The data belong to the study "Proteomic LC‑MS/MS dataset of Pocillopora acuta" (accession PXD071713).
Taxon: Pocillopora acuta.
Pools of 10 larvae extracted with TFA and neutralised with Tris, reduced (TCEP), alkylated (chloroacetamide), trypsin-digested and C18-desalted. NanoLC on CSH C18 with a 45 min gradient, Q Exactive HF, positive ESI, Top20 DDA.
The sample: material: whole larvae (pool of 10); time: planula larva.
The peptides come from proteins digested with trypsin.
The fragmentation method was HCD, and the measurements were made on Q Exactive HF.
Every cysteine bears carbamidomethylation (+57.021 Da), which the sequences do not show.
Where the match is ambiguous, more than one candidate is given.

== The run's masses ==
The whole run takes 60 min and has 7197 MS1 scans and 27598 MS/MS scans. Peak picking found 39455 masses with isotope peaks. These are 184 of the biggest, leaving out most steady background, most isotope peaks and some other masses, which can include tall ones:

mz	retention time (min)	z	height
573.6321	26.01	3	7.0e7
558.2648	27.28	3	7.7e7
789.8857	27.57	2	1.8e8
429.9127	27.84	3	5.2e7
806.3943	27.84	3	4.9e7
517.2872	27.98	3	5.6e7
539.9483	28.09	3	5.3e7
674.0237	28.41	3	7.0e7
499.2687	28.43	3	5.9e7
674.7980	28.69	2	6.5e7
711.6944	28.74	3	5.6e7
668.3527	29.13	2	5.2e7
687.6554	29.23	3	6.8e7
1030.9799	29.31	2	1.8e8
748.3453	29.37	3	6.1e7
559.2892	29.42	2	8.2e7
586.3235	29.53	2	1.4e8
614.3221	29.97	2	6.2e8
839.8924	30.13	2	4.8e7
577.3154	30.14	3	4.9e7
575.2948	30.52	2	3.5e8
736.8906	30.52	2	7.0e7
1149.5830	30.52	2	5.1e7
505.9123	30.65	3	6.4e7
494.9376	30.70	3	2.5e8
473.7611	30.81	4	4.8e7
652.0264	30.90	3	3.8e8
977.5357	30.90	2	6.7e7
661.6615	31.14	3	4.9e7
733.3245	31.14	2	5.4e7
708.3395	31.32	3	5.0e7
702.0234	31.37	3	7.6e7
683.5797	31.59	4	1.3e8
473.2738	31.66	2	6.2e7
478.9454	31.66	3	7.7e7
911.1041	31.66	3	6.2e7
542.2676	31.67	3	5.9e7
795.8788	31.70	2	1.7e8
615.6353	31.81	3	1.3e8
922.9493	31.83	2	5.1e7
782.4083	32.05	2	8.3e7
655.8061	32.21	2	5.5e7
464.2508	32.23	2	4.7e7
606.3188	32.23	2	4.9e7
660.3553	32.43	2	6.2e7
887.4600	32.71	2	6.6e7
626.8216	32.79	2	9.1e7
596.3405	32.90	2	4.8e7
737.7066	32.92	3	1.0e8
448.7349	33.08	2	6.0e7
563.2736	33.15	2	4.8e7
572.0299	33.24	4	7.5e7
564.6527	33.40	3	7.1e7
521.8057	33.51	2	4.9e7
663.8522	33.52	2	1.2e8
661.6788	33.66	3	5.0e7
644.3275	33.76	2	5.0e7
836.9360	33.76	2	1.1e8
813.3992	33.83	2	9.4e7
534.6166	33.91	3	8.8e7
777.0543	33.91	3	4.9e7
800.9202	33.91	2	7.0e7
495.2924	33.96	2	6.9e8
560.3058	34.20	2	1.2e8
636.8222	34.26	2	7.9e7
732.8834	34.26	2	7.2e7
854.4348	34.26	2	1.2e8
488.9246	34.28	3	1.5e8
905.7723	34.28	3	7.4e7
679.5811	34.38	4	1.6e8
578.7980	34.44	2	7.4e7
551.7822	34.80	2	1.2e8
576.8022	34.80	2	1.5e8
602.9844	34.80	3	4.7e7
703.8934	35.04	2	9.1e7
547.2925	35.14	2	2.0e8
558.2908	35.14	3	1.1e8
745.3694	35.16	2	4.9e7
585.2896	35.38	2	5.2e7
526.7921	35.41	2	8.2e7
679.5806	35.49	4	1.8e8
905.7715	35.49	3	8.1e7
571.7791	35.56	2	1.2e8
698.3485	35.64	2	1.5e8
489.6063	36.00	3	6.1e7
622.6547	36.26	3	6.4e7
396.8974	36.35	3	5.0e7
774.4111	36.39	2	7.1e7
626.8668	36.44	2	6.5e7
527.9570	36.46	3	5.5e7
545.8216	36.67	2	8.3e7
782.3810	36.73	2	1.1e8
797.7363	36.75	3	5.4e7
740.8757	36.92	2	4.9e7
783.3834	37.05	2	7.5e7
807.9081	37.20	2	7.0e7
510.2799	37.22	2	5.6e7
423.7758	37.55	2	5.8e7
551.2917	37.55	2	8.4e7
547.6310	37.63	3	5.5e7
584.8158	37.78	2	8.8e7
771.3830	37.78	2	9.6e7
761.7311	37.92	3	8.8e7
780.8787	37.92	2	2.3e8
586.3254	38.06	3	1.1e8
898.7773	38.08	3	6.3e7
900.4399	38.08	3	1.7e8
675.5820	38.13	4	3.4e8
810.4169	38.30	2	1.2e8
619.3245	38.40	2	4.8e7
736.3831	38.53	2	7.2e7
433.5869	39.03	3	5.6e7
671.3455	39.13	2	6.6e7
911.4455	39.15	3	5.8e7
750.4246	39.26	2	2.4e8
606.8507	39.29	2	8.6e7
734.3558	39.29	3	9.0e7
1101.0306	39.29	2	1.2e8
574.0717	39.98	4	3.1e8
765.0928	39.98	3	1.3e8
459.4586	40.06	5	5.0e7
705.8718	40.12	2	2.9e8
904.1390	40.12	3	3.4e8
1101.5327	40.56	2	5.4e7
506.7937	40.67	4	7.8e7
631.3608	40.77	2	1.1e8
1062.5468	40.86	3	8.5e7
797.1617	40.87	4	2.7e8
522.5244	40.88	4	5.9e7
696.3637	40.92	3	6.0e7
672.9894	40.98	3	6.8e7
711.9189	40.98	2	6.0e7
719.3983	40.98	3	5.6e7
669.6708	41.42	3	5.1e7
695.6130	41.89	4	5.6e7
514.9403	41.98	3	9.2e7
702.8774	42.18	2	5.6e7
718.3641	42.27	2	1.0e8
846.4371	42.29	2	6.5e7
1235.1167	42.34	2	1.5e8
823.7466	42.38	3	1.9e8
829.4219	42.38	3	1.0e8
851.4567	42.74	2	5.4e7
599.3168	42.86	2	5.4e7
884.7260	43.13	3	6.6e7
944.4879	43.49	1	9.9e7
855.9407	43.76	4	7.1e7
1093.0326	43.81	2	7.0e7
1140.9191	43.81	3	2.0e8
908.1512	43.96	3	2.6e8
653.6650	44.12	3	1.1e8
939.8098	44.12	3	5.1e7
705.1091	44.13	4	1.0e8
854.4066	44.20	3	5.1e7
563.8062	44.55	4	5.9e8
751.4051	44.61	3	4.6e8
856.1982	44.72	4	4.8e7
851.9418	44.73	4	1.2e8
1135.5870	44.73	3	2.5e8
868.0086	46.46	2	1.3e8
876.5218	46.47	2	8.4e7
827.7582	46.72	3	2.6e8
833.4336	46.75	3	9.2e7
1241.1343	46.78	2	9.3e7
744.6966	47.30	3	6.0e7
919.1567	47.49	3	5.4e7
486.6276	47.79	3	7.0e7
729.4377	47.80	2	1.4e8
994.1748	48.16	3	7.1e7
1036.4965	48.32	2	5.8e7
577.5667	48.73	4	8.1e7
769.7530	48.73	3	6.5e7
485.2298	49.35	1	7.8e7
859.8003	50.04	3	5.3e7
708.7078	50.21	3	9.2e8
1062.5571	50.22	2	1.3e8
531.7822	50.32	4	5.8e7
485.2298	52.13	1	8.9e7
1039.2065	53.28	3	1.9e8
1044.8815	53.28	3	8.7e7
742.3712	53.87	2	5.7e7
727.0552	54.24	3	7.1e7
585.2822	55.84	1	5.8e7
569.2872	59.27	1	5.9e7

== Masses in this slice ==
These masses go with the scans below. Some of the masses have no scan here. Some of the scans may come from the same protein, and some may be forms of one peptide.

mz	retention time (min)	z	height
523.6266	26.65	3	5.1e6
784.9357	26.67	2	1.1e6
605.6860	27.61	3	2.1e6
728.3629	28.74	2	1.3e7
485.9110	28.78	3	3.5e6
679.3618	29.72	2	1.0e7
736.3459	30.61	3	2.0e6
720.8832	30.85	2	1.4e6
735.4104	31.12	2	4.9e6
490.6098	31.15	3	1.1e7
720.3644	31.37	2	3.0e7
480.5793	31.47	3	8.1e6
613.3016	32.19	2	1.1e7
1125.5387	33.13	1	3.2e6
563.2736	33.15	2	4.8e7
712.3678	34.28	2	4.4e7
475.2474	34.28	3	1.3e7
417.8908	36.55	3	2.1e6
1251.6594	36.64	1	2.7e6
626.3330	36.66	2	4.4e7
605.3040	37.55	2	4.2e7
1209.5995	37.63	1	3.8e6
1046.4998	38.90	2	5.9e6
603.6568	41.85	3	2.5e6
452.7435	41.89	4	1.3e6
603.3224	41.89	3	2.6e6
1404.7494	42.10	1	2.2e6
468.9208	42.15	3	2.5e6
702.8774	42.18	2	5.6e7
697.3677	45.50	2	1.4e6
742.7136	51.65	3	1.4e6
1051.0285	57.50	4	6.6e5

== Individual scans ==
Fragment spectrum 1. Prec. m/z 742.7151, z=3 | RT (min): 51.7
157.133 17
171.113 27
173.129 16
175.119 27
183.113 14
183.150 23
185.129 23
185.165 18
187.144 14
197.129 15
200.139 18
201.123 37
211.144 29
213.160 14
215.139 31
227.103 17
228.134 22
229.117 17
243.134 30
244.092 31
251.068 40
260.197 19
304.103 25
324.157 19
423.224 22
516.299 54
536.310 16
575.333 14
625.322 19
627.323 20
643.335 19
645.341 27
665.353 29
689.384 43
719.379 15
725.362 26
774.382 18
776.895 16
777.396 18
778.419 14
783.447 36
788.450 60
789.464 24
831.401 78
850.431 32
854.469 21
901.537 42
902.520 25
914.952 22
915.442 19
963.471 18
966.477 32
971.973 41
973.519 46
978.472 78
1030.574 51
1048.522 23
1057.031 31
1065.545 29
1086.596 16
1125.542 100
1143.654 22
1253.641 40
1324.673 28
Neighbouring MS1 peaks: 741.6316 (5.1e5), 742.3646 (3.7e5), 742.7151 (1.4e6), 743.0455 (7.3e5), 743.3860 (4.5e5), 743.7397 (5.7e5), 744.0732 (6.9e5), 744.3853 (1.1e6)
Assignment: LGINEFDLAKFFGEEPLMR (secure, 99%)
Source protein: EF-hand domain-containing protein (pdam_00003990, A0A3M6TE70, Pocillopora damicornis)
Marked peaks: y1 (175.119), y4 (516.299), y5 (645.341), y6 (774.382), y7 (831.401), y8 (978.472), y9 (1125.542), y10 (1253.641), y10(2+) (627.323), y11 (1324.673), y12(2+) (719.379), y13(2+) (776.895), y14(2+) (850.431), y15(2+) (914.952), y16(2+) (971.973), y18(2+) (1057.031), b2 (171.113), y18-NH3(2+) (1048.522), y13(2+) M+1 (777.396)

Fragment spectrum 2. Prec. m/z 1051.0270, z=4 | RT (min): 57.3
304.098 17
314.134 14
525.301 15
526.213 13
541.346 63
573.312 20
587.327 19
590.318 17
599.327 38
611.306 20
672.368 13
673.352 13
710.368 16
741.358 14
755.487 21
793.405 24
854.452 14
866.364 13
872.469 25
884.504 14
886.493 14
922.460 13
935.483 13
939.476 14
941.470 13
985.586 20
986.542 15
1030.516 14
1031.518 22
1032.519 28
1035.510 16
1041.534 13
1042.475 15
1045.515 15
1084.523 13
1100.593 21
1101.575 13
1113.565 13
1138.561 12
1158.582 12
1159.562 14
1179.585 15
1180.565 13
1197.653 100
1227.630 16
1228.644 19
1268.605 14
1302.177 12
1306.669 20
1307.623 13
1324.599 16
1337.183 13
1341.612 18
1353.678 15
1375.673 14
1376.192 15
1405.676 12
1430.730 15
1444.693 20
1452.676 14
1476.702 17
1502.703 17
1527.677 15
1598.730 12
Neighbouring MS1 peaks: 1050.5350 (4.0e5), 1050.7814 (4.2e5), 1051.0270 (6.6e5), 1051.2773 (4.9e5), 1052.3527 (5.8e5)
Assignment: QLHDAGEDFTNLWAFTELLESVDKSGVPDTETIPVGLR isolated at M+1 (probable, 90%)
Source protein: EF-hand domain-containing protein (pdam_00003990, A0A3M6TE70, Pocillopora damicornis)
Marked peaks: y5 (541.346), y7 (755.487), y8 (884.504), y9 (985.586), y10 (1100.593), y11 (1197.653), y11(2+) (599.327), y18(2+) (935.483), y25(2+) (1337.183), b8 (866.364), b12 (1341.612), b13 (1527.677), b14 (1598.730), b26(2+) (1452.676), y11-H2O(2+) (590.318), b12-NH3 (1324.599), b23-H2O(2+) (1307.623), int(PDT) (314.134)

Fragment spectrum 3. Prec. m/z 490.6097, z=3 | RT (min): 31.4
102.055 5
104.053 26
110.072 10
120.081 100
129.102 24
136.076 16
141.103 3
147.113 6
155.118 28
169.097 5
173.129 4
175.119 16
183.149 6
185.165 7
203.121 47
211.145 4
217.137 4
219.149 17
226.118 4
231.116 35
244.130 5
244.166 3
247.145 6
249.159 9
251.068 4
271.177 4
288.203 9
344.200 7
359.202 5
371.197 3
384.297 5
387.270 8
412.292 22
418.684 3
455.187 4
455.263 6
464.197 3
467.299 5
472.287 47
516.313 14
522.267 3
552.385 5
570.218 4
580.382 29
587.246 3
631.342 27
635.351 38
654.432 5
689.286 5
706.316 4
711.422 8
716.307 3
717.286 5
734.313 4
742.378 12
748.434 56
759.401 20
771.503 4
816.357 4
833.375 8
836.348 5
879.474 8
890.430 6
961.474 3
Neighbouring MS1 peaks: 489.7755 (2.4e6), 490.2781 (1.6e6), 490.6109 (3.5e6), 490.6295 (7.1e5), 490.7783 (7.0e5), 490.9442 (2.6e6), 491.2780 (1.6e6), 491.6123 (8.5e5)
Assignment: KGLIPAMQDEVIR (secure, 99%)
Source protein: a variant or close relative of EF-hand domain-containing protein (pdam_00003990, A0A3M6TE70, Pocillopora damicornis)
Marked peaks: y1 (175.119), y2 (288.203), y3 (387.270), y4 (516.313), y5 (631.342), y6 (759.401), y8 (961.474), b4 (412.292), b6 (580.382), b7 (711.422), y2-NH3 (271.177), y6-NH3 (742.378), y6-H2O(2+) (371.197), b2-NH3 (169.097), b3-H2O(2+) (141.103), a4 (384.297), a6 (552.385), imm. E (102.055), imm. M (104.053)

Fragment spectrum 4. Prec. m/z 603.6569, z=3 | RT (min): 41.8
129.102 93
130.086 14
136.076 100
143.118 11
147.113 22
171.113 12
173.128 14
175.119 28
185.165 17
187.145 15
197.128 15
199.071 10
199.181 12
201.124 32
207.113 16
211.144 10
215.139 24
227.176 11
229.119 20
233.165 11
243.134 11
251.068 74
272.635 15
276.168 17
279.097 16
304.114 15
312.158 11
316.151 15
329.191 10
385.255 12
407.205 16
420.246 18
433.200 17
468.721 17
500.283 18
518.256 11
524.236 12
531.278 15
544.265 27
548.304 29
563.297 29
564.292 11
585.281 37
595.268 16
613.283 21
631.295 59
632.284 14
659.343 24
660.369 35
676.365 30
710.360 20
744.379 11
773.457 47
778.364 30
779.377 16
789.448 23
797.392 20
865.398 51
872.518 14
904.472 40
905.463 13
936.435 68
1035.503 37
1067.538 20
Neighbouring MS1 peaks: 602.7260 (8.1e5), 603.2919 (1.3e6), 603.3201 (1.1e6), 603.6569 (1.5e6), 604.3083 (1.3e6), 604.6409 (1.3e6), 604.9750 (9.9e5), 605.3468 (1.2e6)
Assignment: VGFKDIIVASFSHMTR isolated at M+1 (secure, 99%)
Source protein: EF-hand domain-containing protein (pdam_00003990, A0A3M6TE70, Pocillopora damicornis)
Marked peaks: y1 (175.119), y2 (276.168), y3 (407.205), y4 (544.265), y4(2+) (272.635), y5 (631.295), y5(2+) (316.151), y6 (778.364), y7 (865.398), y7(2+) (433.200), y8 (936.435), y8(2+) (468.721), y9 (1035.503), y9(2+) (518.256), b6 (660.369), b7 (773.457), b8 (872.518), y5-H2O (613.283), y13-NH3(2+) (744.379), a2 (129.102), parent(2+) (904.472), int(VA-CO) (143.118), int(VA) (171.113), int(II-CO) (199.181), int(DI-CO) (201.124), int(II) (227.176), int(DI) (229.119)

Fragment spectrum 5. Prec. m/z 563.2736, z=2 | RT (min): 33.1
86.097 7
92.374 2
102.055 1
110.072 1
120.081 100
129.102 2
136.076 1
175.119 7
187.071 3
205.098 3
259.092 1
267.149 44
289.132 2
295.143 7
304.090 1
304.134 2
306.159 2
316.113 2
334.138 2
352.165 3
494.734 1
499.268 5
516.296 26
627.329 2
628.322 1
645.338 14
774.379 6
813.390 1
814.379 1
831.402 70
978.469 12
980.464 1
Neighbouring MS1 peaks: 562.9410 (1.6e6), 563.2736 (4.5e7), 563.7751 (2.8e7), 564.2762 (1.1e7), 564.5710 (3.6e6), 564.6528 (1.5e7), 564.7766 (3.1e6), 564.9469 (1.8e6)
Against scan 1, the neutral mass is about 1100.59 Da lighter. Shared peaks include that scan's y1, y4, y5, y6, y7 and y8.
Assignment: FFGEEPLMR (secure, 99%)
Source protein: EF-hand domain-containing protein (pdam_00003990, A0A3M6TE70, Pocillopora damicornis)
Marked peaks: y1 (175.119), y2 (306.159), y4 (516.296), y5 (645.338), y6 (774.379), y7 (831.402), y8 (978.469), b2 (295.143), b3 (352.165), y2-NH3 (289.132), y4-NH3 (499.268), y5-H2O (627.329), y7-H2O (813.390), y7-NH3 (814.379), a2 (267.149), int(GE) (187.071), int(FG) (205.098), int(EE) (259.092), int(GEE) (316.113), int(FGE) (334.138), imm. L/I (86.097), imm. E (102.055), imm. F (120.081)

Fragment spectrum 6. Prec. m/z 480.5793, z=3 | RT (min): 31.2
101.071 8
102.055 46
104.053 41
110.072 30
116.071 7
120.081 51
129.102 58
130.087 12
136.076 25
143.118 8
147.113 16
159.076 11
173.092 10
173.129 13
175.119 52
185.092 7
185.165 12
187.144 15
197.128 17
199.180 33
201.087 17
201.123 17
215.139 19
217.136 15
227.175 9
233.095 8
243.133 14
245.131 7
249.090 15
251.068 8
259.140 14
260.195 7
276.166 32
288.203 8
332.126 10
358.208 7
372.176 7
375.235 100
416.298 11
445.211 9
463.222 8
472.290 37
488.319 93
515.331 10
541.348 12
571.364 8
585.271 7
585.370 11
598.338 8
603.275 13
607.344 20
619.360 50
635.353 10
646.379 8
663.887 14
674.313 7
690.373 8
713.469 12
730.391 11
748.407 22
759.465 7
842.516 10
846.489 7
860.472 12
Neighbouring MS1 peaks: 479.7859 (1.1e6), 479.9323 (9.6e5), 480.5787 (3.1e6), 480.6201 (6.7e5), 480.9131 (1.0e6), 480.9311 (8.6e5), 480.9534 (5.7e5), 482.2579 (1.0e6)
Assignment: M(ox)TTLASAEMIVTR (secure, 99%)
Source protein: EF-hand domain-containing protein (pdam_00003990, A0A3M6TE70, Pocillopora damicornis)
Marked peaks: y1 (175.119), y2 (276.166), y3 (375.235), y4 (488.319), y5 (619.360), y6 (748.407), b2 (249.090), b4 (463.222), y2-NH3 (259.140), y3-NH3 (358.208), y6-H2O (730.391), b2-CH4SO (185.092), b3-H2O (332.126), b4-H2O (445.211), b6-H2O (603.275), b7-H2O (674.313), imm. E (102.055), imm. M (104.053)

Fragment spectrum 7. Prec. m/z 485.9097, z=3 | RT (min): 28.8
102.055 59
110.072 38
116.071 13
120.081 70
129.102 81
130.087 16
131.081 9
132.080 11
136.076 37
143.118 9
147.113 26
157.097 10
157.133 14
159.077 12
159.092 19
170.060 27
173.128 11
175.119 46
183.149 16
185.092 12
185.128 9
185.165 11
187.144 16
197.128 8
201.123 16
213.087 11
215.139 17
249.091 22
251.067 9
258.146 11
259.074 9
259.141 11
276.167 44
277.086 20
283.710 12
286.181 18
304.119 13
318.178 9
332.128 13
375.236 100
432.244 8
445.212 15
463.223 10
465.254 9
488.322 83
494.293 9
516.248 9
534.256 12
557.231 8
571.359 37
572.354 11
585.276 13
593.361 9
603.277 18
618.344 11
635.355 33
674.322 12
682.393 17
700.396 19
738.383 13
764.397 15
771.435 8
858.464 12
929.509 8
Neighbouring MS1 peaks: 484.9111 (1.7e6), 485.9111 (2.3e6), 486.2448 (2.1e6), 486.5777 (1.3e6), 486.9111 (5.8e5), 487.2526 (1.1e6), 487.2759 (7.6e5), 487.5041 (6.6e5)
Compared with scan 6, the neutral mass is about 15.99 Da heavier. The peaks in common include that scan's b2, b4, y1, y2, y3 and y4. Shifted by that mass: scan 6's y5 to 635.355, y6 to 764.397.
Assignment: M(ox)TTLASAEM(ox)IVTR (secure, 99%)
Source protein: EF-hand domain-containing protein (pdam_00003990, A0A3M6TE70, Pocillopora damicornis)
Marked peaks: y1 (175.119), y2 (276.167), y3 (375.236), y4 (488.322), y5 (635.355), y5(2+) (318.178), y6 (764.397), b2 (249.091), b4 (463.223), b5 (534.256), y2-NH3 (259.141), y5-CH4SO (571.359), y5-CH4SO(2+) (286.181), y6-CH4SO (700.396), y7-CH4SO (771.435), y8-CH4SO (858.464), y9-CH4SO (929.509), b2-CH4SO (185.092), b3-H2O (332.128), b4-H2O (445.212), b5-H2O (516.248), b6-H2O (603.277), b7-H2O (674.322), imm. E (102.055)

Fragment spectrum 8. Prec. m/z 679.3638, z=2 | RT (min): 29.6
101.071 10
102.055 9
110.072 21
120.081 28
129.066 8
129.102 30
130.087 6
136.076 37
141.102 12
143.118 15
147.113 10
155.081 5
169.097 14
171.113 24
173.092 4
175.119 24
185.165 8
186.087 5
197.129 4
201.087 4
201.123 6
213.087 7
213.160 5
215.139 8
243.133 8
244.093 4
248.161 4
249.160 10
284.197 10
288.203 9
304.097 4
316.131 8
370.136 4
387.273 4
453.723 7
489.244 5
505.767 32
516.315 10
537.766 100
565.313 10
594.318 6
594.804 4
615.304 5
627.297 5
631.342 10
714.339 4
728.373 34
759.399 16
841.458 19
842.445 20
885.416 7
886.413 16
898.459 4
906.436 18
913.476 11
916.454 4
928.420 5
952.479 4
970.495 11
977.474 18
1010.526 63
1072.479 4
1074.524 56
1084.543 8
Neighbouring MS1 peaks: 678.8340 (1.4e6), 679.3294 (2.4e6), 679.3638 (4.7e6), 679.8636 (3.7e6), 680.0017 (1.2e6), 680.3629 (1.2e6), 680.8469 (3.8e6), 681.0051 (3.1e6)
Relative to scan 3, the neutral mass is about 112.09 Da lighter. The peaks in common include scan 3's y1, y2, y3, y4, y5 and y6.
Assignment: GLIPAM(ox)QDEVIR (secure, 99%)
Source protein: a variant or close relative of EF-hand domain-containing protein (pdam_00003990, A0A3M6TE70, Pocillopora damicornis)
Marked peaks: y1 (175.119), y2 (288.203), y3 (387.273), y4 (516.315), y5 (631.342), y6 (759.399), y7 (906.436), y7(2+) (453.723), y8 (977.474), y8(2+) (489.244), y9 (1074.524), y9(2+) (537.766), b2 (171.113), b3 (284.197), y8-CH4SO (913.476), y9-CH4SO (1010.526), y9-CH4SO(2+) (505.767), a2 (143.118), int(PAM(ox)) (316.131), imm. Q (101.071), imm. E (102.055)

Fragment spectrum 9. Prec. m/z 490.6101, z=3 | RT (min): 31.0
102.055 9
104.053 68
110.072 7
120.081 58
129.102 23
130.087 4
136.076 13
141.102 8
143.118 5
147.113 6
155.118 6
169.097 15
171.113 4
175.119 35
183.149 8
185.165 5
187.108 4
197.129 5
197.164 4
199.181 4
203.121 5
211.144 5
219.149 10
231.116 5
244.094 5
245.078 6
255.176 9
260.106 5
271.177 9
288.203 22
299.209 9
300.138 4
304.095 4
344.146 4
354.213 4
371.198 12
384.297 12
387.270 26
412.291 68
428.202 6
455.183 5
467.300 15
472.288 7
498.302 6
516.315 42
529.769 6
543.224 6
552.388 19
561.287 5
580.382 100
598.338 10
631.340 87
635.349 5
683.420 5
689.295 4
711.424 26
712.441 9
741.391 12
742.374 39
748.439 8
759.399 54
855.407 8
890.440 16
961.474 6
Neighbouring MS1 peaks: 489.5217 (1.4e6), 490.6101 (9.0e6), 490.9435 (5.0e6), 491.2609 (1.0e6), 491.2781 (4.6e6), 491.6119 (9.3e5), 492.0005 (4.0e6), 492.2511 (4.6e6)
Same precursor as scan 3 and at about the same time. The peaks in common include that scan's b7, y1, y2, y3, y4, y5, y6 and y8.
Assignment: KGLIPAMQDEVIR (secure, 99%)
Source protein: a variant or close relative of EF-hand domain-containing protein (pdam_00003990, A0A3M6TE70, Pocillopora damicornis)
Marked peaks: y1 (175.119), y2 (288.203), y3 (387.270), y4 (516.315), y5 (631.340), y6 (759.399), y7 (890.440), y8 (961.474), y9(2+) (529.769), b3 (299.209), b4 (412.291), b5(2+) (255.176), b6 (580.382), b7 (711.424), y2-NH3 (271.177), y4-H2O (498.302), y6-H2O (741.391), y6-NH3 (742.374), y6-H2O(2+) (371.198), b2-NH3 (169.097), b3-H2O(2+) (141.102), a4 (384.297), a6 (552.388), int(GL-CO) (143.118), int(GL) (171.113), int(IP-CO) (183.149), int(IP) (211.144), int(QD) (244.094), int(DE) (245.078), int(MQ) (260.106), int(PAM) (300.138), int(DEV) (344.146), int(PAMQD) (543.224), imm. E (102.055), imm. M (104.053)

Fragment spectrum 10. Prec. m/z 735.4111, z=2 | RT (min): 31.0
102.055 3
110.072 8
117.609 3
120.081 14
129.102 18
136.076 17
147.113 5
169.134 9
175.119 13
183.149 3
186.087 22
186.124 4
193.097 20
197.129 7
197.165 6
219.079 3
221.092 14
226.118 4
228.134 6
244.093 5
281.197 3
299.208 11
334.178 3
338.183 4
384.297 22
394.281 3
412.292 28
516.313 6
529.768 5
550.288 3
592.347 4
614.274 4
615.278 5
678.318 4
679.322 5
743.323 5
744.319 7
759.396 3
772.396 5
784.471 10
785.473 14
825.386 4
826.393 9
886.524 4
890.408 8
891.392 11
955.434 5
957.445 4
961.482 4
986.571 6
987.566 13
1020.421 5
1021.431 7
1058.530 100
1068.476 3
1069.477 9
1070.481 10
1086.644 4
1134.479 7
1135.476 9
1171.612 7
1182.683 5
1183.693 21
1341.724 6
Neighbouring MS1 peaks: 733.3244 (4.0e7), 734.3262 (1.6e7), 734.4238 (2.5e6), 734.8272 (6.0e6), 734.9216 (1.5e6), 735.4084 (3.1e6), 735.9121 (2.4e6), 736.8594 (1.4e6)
Same neutral mass as scan 3, in a different charge state and at about the same time. The peaks in common include that scan's b4, y1, y4, y6 and y8.
Assignment: KGLIPAMQDEVIR (secure, 99%)
Source protein: a variant or close relative of EF-hand domain-containing protein (pdam_00003990, A0A3M6TE70, Pocillopora damicornis)
Marked peaks: y1 (175.119), y4 (516.313), y6 (759.396), y8 (961.482), y9 (1058.530), y9(2+) (529.768), y10 (1171.612), y12 (1341.724), b2 (186.124), b3 (299.208), b4 (412.292), b3-H2O (281.197), b4-H2O (394.281), a4 (384.297), imm. E (102.055)

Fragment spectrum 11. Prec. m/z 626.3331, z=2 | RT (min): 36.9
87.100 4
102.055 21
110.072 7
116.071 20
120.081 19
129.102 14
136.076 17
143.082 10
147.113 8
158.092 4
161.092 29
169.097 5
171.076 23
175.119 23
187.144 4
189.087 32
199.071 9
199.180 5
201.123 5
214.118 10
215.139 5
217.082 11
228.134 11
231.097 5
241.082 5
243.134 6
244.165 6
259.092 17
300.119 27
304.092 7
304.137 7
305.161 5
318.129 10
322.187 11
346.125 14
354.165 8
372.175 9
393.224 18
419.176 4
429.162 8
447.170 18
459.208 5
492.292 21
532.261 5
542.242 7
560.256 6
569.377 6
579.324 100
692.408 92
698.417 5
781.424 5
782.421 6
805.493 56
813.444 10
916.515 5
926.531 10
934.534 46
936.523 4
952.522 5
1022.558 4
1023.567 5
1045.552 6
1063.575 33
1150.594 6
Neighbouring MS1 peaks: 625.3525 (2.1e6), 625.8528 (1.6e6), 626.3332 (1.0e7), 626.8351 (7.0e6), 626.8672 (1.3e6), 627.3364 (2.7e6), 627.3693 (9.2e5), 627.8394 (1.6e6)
Assignment: TSEELLSVAFR (secure, 99%)
Source protein: a variant or close relative of EF-hand domain-containing protein (pdam_00003990, A0A3M6TE70, Pocillopora damicornis)
Marked peaks: y1 (175.119), y2 (322.187), y3 (393.224), y4 (492.292), y5 (579.324), y6 (692.408), y7 (805.493), y8 (934.534), y9 (1063.575), b2 (189.087), b3 (318.129), b4 (447.170), b5 (560.256), y1-NH3 (158.092), y2-NH3 (305.161), y8-H2O (916.515), b2-H2O (171.076), b3-H2O (300.119), b4-H2O (429.162), b5-H2O (542.242), a2 (161.092), a4 (419.176), a5 (532.261), int(SE-H2O) (199.071), int(LS) (201.123), int(EL-CO) (215.139), int(SE) (217.082), int(EE-CO) (231.097), int(EE-H2O) (241.082), int(EL) (243.134), int(EE) (259.092), int(SEE) (346.125), int(EEL-H2O) (354.165), int(EEL) (372.175), int(SEEL) (459.208), imm. E (102.055), imm. F (120.081)
Probably mixed in: VNILDEPIIAR (2+, m/z 626.87): b2 (214.118), y5 (569.377), y6 (698.417), y7 (813.444), y8 (926.531)

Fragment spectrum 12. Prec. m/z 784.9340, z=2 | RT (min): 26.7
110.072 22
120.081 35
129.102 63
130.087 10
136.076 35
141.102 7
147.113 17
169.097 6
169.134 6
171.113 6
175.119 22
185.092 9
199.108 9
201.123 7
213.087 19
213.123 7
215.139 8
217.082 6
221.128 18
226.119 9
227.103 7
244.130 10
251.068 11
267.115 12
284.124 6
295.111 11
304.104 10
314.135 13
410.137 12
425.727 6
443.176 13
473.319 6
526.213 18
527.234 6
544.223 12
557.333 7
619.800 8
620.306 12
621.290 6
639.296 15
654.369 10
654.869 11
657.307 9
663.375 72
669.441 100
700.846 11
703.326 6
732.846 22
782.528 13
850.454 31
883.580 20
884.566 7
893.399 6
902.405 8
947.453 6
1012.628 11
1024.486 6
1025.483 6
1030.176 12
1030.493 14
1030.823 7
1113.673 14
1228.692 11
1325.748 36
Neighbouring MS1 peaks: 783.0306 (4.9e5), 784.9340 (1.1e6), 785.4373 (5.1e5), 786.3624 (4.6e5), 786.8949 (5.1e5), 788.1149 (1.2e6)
Assignment: SGVPDTETIPVGLRK (secure, 99%)
Source protein: EF-hand domain-containing protein (pdam_00003990, A0A3M6TE70, Pocillopora damicornis)
Marked peaks: y1 (147.113), y4 (473.319), y6 (669.441), y7 (782.528), y8 (883.580), y9 (1012.628), y10 (1113.673), y10(2+) (557.333), y11 (1228.692), y12 (1325.748), y12(2+) (663.375), b3 (244.130), y1-H2O (129.102), y1-NH3 (130.087), y12-H2O(2+) (654.369), y12-NH3(2+) (654.869), b3-H2O (226.119), int(PDT) (314.135), int(PDTE) (443.176), int(PDTET) (544.223), int(PDTETI) (657.307)

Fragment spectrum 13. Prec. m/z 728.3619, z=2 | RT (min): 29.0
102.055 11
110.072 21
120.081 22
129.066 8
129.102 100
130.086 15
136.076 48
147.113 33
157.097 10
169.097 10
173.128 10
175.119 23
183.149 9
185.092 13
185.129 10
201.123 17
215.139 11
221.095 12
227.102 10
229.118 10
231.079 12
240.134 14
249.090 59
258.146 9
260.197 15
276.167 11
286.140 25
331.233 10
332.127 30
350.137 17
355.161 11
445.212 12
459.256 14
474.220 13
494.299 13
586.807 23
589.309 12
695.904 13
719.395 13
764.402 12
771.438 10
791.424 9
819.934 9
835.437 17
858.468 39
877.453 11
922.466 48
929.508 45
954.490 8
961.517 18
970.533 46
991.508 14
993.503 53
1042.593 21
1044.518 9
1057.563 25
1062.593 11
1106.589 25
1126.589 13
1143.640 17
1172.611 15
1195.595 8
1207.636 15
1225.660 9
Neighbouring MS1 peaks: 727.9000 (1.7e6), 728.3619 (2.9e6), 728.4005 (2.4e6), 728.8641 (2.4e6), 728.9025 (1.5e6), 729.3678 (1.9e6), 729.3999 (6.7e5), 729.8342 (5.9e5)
The same neutral mass as scan 7, in a different charge state and at about the same time. Shared peaks include that scan's b2, y1, y2 and y6.
Assignment: M(ox)TTLASAEM(ox)IVTR (secure, 99%)
Source protein: EF-hand domain-containing protein (pdam_00003990, A0A3M6TE70, Pocillopora damicornis)
Marked peaks: y1 (175.119), y2 (276.167), y6 (764.402), y7 (835.437), y8 (922.466), y9 (993.503), y10 (1106.589), y11 (1207.636), b2 (249.090), b3 (350.137), y7-CH4SO (771.438), y8-CH4SO (858.468), y9-CH4SO (929.508), y10-CH4SO (1042.593), y11-CH4SO (1143.640), b2-CH4SO (185.092), b2-H2O (231.079), b3-CH4SO (286.140), b3-H2O (332.127), b4-H2O (445.212), a2 (221.095), imm. E (102.055)
Probably mixed in: KTVTAM(ox)DVVYALK (2+, m/z 727.90): y1 (147.113), y2 (260.197), y3 (331.233), y4 (494.299), y10 (1126.589), b11 (1195.595)

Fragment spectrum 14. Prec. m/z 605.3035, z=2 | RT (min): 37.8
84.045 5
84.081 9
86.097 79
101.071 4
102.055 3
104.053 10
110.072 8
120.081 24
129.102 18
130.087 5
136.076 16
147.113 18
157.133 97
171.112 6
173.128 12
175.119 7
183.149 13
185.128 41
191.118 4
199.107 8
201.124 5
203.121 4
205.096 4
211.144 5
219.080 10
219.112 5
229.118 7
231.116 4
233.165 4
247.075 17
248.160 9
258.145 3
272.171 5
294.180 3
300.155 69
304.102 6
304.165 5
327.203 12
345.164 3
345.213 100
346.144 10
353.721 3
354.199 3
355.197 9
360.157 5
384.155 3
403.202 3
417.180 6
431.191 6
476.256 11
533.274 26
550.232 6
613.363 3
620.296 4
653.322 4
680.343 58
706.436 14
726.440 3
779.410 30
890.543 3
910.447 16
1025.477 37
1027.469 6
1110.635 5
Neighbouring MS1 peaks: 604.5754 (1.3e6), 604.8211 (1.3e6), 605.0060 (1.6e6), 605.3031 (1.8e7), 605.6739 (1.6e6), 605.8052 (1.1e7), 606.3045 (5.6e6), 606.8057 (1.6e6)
Assignment: ALDMVFGMPTK (secure, 99%)
Source protein: EF-hand domain-containing protein (pdam_00003990, A0A3M6TE70, Pocillopora damicornis)
Marked peaks: y1 (147.113), y2 (248.160), y3 (345.213), y4 (476.256), y5 (533.274), y6 (680.343), y7 (779.410), y8 (910.447), y9 (1025.477), b2 (185.128), b3 (300.155), b4 (431.191), y1-H2O (129.102), y1-NH3 (130.087), y3-H2O (327.203), a2 (157.133), a4 (403.202), int(PT-CO) (171.112), int(PT) (199.107), int(LD-CO) (201.124), int(MV-CO) (203.121), int(FG) (205.096), int(DM-CO) (219.080), int(LD) (229.118), int(MV) (231.116), int(DM) (247.075), int(VFG) (304.165), int(DMV) (346.144), int(LDM) (360.157), imm. K-NH3 (84.081), imm. L/I (86.097), imm. M (104.053), imm. F (120.081)

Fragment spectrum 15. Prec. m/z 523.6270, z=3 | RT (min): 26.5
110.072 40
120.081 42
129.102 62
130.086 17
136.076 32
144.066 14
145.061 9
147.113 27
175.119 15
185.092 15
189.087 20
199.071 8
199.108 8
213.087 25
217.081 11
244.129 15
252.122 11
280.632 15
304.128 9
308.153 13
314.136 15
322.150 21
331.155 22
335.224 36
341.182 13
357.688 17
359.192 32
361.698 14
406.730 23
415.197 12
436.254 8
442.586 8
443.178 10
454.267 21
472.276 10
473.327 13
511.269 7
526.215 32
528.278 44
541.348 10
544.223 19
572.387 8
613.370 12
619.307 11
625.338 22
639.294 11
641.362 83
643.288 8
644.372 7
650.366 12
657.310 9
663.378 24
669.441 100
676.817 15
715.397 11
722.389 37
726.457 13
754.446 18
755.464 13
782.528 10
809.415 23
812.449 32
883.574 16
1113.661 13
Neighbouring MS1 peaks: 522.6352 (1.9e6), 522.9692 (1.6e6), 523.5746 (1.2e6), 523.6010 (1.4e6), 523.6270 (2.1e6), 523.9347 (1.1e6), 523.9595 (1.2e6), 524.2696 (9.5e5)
The same neutral mass as scan 12, at another charge and at about the same time. Recurring here: that scan's b3, y1, y6, y7, y8, y10 and y12(2+).
Assignment: SGVPDTETIPVGLRK (secure, 99%)
Source protein: EF-hand domain-containing protein (pdam_00003990, A0A3M6TE70, Pocillopora damicornis)
Marked peaks: y1 (147.113), y5 (572.387), y6 (669.441), y6(2+) (335.224), y7 (782.528), y8 (883.574), y10 (1113.661), y12(2+) (663.378), y12(3+) (442.586), b2 (145.061), b3 (244.129), b4 (341.182), y1-H2O (129.102), y1-NH3 (130.086), int(PDT) (314.136), int(PDTE) (443.178), int(PDTET) (544.223), int(PDTETI) (657.310)
Probably mixed in: HVEHGTVSPPSFFK (3+, m/z 523.60): y4 (528.278), y5 (625.338), y6 (722.389), y7 (809.415)

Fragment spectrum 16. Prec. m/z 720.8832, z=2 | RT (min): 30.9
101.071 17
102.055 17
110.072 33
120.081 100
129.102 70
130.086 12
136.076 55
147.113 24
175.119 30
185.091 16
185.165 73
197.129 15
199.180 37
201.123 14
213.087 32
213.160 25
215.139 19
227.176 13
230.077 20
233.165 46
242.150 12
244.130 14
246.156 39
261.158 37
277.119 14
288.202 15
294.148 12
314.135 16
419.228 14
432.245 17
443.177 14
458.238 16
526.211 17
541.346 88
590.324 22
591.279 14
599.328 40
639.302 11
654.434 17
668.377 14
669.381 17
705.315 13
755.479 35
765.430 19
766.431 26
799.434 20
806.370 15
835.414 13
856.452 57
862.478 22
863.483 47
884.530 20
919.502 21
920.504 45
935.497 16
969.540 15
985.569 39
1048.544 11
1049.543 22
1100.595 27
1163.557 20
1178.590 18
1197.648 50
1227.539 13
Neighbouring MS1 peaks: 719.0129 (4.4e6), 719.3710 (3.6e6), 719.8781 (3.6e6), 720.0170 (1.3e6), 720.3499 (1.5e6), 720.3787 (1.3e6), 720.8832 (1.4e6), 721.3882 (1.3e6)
Against scan 12, this peptide measures about 128.10 Da lighter. Shared peaks include scan 12's b3. Shifted by that mass: that scan's y6 to 541.346 (y5 here), y7 to 654.434 (y6 here), y8 to 755.479 (y7 here), y10 to 985.569 (y9 here), y11 to 1100.595 (y10 here).
Assignment: SGVPDTETIPVGLR (probable, 90%)
Source protein: EF-hand domain-containing protein (pdam_00003990, A0A3M6TE70, Pocillopora damicornis)
Marked peaks: y1 (175.119), y2 (288.202), y5 (541.346), y6 (654.434), y7 (755.479), y9 (985.569), y10 (1100.595), y11 (1197.648), y11(2+) (599.328), b3 (244.130), y11-H2O(2+) (590.324), int(PDT) (314.135), int(PDTE) (443.177), imm. E (102.055)
Probably mixed in: IFEEGPPPLPDAR (2+, m/z 719.37): y2 (246.156), b2 (261.158), y4 (458.238), y6 (668.377), y7 (765.430), y8 (862.478), y9 (919.502), y10 (1048.544)

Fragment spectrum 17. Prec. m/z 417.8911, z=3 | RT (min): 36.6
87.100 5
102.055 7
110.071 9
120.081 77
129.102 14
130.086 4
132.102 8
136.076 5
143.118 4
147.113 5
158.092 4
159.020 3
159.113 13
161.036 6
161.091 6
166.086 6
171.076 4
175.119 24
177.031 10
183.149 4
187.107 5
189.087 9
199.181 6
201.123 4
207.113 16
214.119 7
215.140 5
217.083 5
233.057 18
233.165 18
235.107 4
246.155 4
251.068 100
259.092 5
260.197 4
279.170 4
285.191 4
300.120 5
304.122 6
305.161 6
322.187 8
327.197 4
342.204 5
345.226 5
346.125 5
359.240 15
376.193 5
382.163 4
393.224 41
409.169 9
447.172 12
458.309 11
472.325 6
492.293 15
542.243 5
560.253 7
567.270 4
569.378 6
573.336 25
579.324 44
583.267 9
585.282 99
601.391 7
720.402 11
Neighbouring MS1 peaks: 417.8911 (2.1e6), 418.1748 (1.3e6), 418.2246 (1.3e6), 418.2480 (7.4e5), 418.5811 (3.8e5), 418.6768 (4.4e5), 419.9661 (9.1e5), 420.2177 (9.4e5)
Same neutral mass as scan 11, in a different charge state and at about the same time. The peaks in common include scan 11's b2, b4, b5, y1, y2, y3, y4 and y5.
Assignment: TSEELLSVAFR (secure, 99%)
Source protein: a variant or close relative of EF-hand domain-containing protein (pdam_00003990, A0A3M6TE70, Pocillopora damicornis)
Marked peaks: y1 (175.119), y2 (322.187), y3 (393.224), y4 (492.293), y5 (579.324), b2 (189.087), b4 (447.172), b5 (560.253), y1-NH3 (158.092), y2-NH3 (305.161), y3-NH3 (376.193), b2-H2O (171.076), b3-H2O (300.120), b5-H2O (542.243), a2 (161.091), int(SEE) (346.125), imm. E (102.055), imm. F (120.081)

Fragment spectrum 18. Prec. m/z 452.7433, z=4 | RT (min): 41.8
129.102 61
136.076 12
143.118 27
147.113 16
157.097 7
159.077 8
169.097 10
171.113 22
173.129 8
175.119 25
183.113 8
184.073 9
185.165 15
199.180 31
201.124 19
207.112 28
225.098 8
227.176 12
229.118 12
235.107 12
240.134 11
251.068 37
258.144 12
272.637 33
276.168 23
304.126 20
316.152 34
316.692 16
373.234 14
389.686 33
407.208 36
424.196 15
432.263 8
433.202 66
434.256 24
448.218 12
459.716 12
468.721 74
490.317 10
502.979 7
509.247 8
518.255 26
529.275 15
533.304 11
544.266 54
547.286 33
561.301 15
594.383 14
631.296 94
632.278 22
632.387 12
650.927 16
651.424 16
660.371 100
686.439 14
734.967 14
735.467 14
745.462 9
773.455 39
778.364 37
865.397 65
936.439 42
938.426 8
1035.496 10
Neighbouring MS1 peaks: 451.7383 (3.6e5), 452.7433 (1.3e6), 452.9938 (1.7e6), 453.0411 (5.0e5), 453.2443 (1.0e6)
Assignment: VGFKDIIVASFSHMTR (secure, 99%)
Source protein: EF-hand domain-containing protein (pdam_00003990, A0A3M6TE70, Pocillopora damicornis)
Marked peaks: y1 (175.119), y2 (276.168), y3 (407.208), y4 (544.266), y4(2+) (272.637), y5 (631.296), y5(2+) (316.152), y6 (778.364), y6(2+) (389.686), y7 (865.397), y7(2+) (433.202), y8 (936.439), y8(2+) (468.721), y9 (1035.496), y9(2+) (518.255), b2 (157.097), b4 (432.263), b5 (547.286), b6 (660.371), b7 (773.455), y7-H2O(2+) (424.196), y8-H2O(2+) (459.716), y9-H2O(2+) (509.247), b5-H2O (529.275), a2 (129.102), a7 (745.462), int(VA-CO) (143.118), int(AS) (159.077), int(VA) (171.113), int(II-CO) (199.180), int(DI-CO) (201.124), int(SF-CO) (207.112), int(SH) (225.098), int(II) (227.176), int(DI) (229.118), int(SF) (235.107), int(VAS-H2O) (240.134), int(VAS) (258.144), int(GFKD) (448.218)

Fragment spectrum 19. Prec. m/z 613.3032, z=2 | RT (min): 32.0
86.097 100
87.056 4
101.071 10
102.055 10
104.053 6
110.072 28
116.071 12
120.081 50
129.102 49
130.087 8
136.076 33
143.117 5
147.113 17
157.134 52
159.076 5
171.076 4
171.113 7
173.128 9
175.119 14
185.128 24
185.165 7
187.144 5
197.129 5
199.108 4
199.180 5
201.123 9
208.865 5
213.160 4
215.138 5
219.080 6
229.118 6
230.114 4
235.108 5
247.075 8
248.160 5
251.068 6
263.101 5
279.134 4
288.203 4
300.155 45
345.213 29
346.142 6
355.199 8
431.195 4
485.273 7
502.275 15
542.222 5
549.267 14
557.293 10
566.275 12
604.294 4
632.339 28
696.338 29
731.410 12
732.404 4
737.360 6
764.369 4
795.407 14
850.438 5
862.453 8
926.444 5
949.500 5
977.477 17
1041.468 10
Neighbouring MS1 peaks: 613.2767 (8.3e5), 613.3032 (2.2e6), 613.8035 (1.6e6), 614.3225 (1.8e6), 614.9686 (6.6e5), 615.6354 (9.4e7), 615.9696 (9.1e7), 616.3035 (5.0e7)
Against scan 14, this peptide measures about 16.00 Da heavier. Recurring here: scan 14's b2, b3, b4, y1, y2 and y3. Moved by the same mass: scan 14's y5 to 549.267, y6 to 696.338, y7 to 795.407, y8 to 926.444, y9 to 1041.468.
Assignment: ALDMVFGM(ox)PTK (secure, 99%)
Source protein: EF-hand domain-containing protein (pdam_00003990, A0A3M6TE70, Pocillopora damicornis)
Marked peaks: y1 (147.113), y2 (248.160), y3 (345.213), y5 (549.267), y6 (696.338), y7 (795.407), y8 (926.444), y9 (1041.468), b2 (185.128), b3 (300.155), b4 (431.195), y1-H2O (129.102), y1-NH3 (130.087), y5-CH4SO (485.273), y6-CH4SO (632.339), y7-CH4SO (731.410), y8-CH4SO (862.453), y9-CH4SO (977.477), a2 (157.134), parent-H2O(2+) (604.294), int(PT-CO) (171.113), int(PT) (199.108), int(LD-CO) (201.123), int(DM-CO) (219.080), int(LD) (229.118), int(DM) (247.075), int(DMV) (346.142), imm. L/I (86.097), imm. M (104.053), imm. F (120.081)

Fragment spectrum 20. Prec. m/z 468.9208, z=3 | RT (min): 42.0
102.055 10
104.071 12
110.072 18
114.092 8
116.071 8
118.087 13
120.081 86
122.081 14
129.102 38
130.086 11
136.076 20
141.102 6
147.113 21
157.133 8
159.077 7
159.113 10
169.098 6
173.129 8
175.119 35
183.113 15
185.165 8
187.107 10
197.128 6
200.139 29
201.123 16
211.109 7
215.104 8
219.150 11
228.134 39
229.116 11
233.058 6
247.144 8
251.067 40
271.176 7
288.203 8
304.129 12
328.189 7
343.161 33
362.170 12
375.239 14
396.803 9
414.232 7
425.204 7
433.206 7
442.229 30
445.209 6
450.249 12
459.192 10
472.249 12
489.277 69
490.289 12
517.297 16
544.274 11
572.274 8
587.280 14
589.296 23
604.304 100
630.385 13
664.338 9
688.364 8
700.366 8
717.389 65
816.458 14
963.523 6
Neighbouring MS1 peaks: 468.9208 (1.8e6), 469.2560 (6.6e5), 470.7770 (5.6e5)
Assignment: NLDVFVLDNSLR (secure, 99%)
Source protein: EF-hand domain-containing protein (pdam_00003990, A0A3M6TE70, Pocillopora damicornis)
Marked peaks: y1 (175.119), y2 (288.203), y3 (375.239), y4 (489.277), y5 (604.304), y6 (717.389), y7 (816.458), y8 (963.523), b2 (228.134), b3 (343.161), b4 (442.229), b5 (589.296), b6 (688.364), y2-NH3 (271.176), y4-NH3 (472.249), y5-NH3 (587.280), y6-NH3 (700.366), b2-NH3 (211.109), b4-NH3 (425.204), b5-NH3 (572.274), a2 (200.139), a4 (414.232), int(SL-CO) (173.129), int(SL-H2O) (183.113), int(DV-CO) (187.107), int(SL) (201.123), int(DV) (215.104), int(VF-CO) (219.150), int(LD) (229.116), int(VF) (247.144), int(LDV) (328.189), int(DVF) (362.170), imm. F (120.081)

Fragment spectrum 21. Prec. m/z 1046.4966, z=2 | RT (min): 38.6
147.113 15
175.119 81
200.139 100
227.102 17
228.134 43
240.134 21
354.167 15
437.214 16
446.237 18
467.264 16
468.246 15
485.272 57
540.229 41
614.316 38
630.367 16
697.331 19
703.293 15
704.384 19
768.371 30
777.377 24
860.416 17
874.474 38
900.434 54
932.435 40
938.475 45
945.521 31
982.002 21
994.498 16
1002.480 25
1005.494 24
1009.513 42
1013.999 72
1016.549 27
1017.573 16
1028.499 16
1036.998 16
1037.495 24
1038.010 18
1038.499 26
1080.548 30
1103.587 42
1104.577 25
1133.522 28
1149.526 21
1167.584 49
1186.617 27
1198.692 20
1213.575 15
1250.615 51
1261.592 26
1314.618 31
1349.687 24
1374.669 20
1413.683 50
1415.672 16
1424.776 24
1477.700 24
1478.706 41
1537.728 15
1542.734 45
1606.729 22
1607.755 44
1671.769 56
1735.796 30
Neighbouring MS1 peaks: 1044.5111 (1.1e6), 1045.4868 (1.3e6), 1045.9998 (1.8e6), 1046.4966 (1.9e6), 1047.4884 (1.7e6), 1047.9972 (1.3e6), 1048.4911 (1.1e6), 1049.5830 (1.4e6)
Assignment: NIKEEYM(ox)SAAGLSMLFDR isolated at M+1 (secure, 99%)
Source protein: a variant or close relative of EF-hand domain-containing protein (pdam_00003990, A0A3M6TE70, Pocillopora damicornis)
Marked peaks: y1 (175.119), y3 (437.214), y6 (768.371), y8 (938.475), y9 (1009.513), y10 (1080.548), y11 (1167.584), y12 (1314.618), y14 (1606.729), y16(2+) (932.435), b2 (228.134), b4 (485.272), b5 (614.316), b6 (777.377), y12-CH4SO (1250.615), y13-CH4SO (1413.683), y14-CH4SO (1542.734), y15-CH4SO (1671.769), y16-CH4SO(2+) (900.434), b4-H2O (467.264), b4-NH3 (468.246), b7-CH4SO (860.416), b14-CH4SO (1477.700), a2 (200.139), parent-CH4SO(2+) (1013.999), parent-H2O(2+) (1036.998), parent-NH3(2+) (1037.495), b14-CH4SO M+1 (1478.706)

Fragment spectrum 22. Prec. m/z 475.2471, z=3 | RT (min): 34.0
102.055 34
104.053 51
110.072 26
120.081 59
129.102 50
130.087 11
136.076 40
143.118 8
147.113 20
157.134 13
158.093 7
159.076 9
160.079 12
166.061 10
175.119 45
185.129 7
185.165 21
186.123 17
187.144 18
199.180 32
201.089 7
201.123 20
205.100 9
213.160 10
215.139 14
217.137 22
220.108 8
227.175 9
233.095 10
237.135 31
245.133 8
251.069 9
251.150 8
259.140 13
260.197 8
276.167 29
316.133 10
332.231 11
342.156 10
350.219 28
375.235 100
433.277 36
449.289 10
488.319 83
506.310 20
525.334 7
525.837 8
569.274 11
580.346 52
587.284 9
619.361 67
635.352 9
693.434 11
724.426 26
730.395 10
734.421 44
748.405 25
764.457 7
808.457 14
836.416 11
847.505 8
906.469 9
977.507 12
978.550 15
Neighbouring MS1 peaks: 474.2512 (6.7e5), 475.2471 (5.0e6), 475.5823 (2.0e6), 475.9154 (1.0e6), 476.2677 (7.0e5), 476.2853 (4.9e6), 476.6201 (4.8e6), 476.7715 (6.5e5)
Compared with scan 6, this peptide measures about 16.00 Da lighter. Shared peaks include scan 6's y1, y2, y3, y4, y5 and y6. Shifted by that mass: scan 6's b2 to 233.095.
Assignment: MTTLASAEMIVTR (secure, 99%)
Source protein: EF-hand domain-containing protein (pdam_00003990, A0A3M6TE70, Pocillopora damicornis)
Marked peaks: y1 (175.119), y2 (276.167), y3 (375.235), y4 (488.319), y5 (619.361), y6 (748.405), y8 (906.469), y9 (977.507), b2 (233.095), y1-NH3 (158.093), y2-NH3 (259.140), y6-H2O (730.395), b3-H2O (316.133), b6-H2O (587.284), a2 (205.100), imm. E (102.055), imm. M (104.053)

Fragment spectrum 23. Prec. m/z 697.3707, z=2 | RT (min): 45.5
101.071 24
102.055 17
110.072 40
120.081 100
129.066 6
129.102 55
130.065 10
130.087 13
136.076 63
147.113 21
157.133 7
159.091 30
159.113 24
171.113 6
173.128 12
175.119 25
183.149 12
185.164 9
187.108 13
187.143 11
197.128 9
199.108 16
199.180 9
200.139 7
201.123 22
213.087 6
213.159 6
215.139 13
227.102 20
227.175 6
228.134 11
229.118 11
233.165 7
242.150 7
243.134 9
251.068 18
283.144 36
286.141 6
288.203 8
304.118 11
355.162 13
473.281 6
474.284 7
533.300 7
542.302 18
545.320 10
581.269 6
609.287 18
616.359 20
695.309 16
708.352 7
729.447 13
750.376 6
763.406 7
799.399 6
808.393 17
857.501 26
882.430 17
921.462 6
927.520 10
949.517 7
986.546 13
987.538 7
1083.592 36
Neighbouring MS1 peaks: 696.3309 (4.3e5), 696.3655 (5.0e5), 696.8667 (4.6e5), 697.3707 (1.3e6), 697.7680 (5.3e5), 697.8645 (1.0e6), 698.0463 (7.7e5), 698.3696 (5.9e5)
Assignment: YFPEQLAAWIR (probable, 90%)
Source protein: EF-hand domain-containing protein (pdam_00003990, A0A3M6TE70, Pocillopora damicornis)
Marked peaks: y1 (175.119), y2 (288.203), y3 (474.284), y4 (545.320), y5 (616.359), y6 (729.447), y7 (857.501), y8 (986.546), y9 (1083.592), y9(2+) (542.302), y9-H2O(2+) (533.300), a2 (283.144), int(PEQ) (355.162), imm. Q (101.071), imm. E (102.055), imm. F (120.081), imm. Y (136.076), imm. W (159.091)

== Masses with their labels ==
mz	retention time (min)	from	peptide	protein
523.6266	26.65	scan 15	SGVPDTETIPVGLRK	EF-hand domain-containing protein (A0A3M6TE70)
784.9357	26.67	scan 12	SGVPDTETIPVGLRK	EF-hand domain-containing protein (A0A3M6TE70)
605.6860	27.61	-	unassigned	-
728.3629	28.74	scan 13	M(ox)TTLASAEM(ox)IVTR	EF-hand domain-containing protein (A0A3M6TE70)
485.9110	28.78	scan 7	M(ox)TTLASAEM(ox)IVTR	EF-hand domain-containing protein (A0A3M6TE70)
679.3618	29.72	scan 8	GLIPAM(ox)QDEVIR	a variant or close relative of EF-hand domain-containing protein (A0A3M6TE70)
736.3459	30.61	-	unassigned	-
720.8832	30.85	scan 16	SGVPDTETIPVGLR	EF-hand domain-containing protein (A0A3M6TE70)
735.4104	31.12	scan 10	KGLIPAMQDEVIR	a variant or close relative of EF-hand domain-containing protein (A0A3M6TE70)
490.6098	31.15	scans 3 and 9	KGLIPAMQDEVIR	a variant or close relative of EF-hand domain-containing protein (A0A3M6TE70)
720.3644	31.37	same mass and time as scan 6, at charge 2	M(ox)TTLASAEMIVTR	EF-hand domain-containing protein (A0A3M6TE70)
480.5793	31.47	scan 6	M(ox)TTLASAEMIVTR	EF-hand domain-containing protein (A0A3M6TE70)
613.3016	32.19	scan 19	ALDMVFGM(ox)PTK	EF-hand domain-containing protein (A0A3M6TE70)
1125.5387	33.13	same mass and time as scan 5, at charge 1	FFGEEPLMR	EF-hand domain-containing protein (A0A3M6TE70)
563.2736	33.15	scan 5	FFGEEPLMR	EF-hand domain-containing protein (A0A3M6TE70)
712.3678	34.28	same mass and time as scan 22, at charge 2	MTTLASAEMIVTR	EF-hand domain-containing protein (A0A3M6TE70)
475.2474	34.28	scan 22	MTTLASAEMIVTR	EF-hand domain-containing protein (A0A3M6TE70)
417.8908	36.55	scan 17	TSEELLSVAFR	a variant or close relative of EF-hand domain-containing protein (A0A3M6TE70)
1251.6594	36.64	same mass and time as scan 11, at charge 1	TSEELLSVAFR	a variant or close relative of EF-hand domain-containing protein (A0A3M6TE70)
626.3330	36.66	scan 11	TSEELLSVAFR	a variant or close relative of EF-hand domain-containing protein (A0A3M6TE70)
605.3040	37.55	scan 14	ALDMVFGMPTK	EF-hand domain-containing protein (A0A3M6TE70)
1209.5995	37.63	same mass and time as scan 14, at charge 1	ALDMVFGMPTK	EF-hand domain-containing protein (A0A3M6TE70)
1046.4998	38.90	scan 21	NIKEEYM(ox)SAAGLSMLFDR isolated at M+1	a variant or close relative of EF-hand domain-containing protein (A0A3M6TE70)
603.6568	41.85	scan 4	VGFKDIIVASFSHMTR isolated at M+1	EF-hand domain-containing protein (A0A3M6TE70)
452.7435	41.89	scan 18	VGFKDIIVASFSHMTR	EF-hand domain-containing protein (A0A3M6TE70)
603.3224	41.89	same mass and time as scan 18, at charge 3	VGFKDIIVASFSHMTR	EF-hand domain-containing protein (A0A3M6TE70)
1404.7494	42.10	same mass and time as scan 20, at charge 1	NLDVFVLDNSLR	EF-hand domain-containing protein (A0A3M6TE70)
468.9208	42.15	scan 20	NLDVFVLDNSLR	EF-hand domain-containing protein (A0A3M6TE70)
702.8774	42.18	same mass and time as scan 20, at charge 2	NLDVFVLDNSLR	EF-hand domain-containing protein (A0A3M6TE70)
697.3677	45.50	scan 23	YFPEQLAAWIR	EF-hand domain-containing protein (A0A3M6TE70)
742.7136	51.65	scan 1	LGINEFDLAKFFGEEPLMR	EF-hand domain-containing protein (A0A3M6TE70)
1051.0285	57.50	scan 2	QLHDAGEDFTNLWAFTELLESVDKSGVPDTETIPVGLR isolated at M+1	EF-hand domain-containing protein (A0A3M6TE70)

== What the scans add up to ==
- Scans 1, 2, 3, 4, 5, 6, 7, 8, 9, 10, 11, 12, 13, 14, 15, 16, 17, 18, 19, 20, 21, 22 and 23: 14 peptides of EF-hand domain-containing protein (pdam_00003990, A0A3M6TE70, Pocillopora damicornis) or of its close relatives.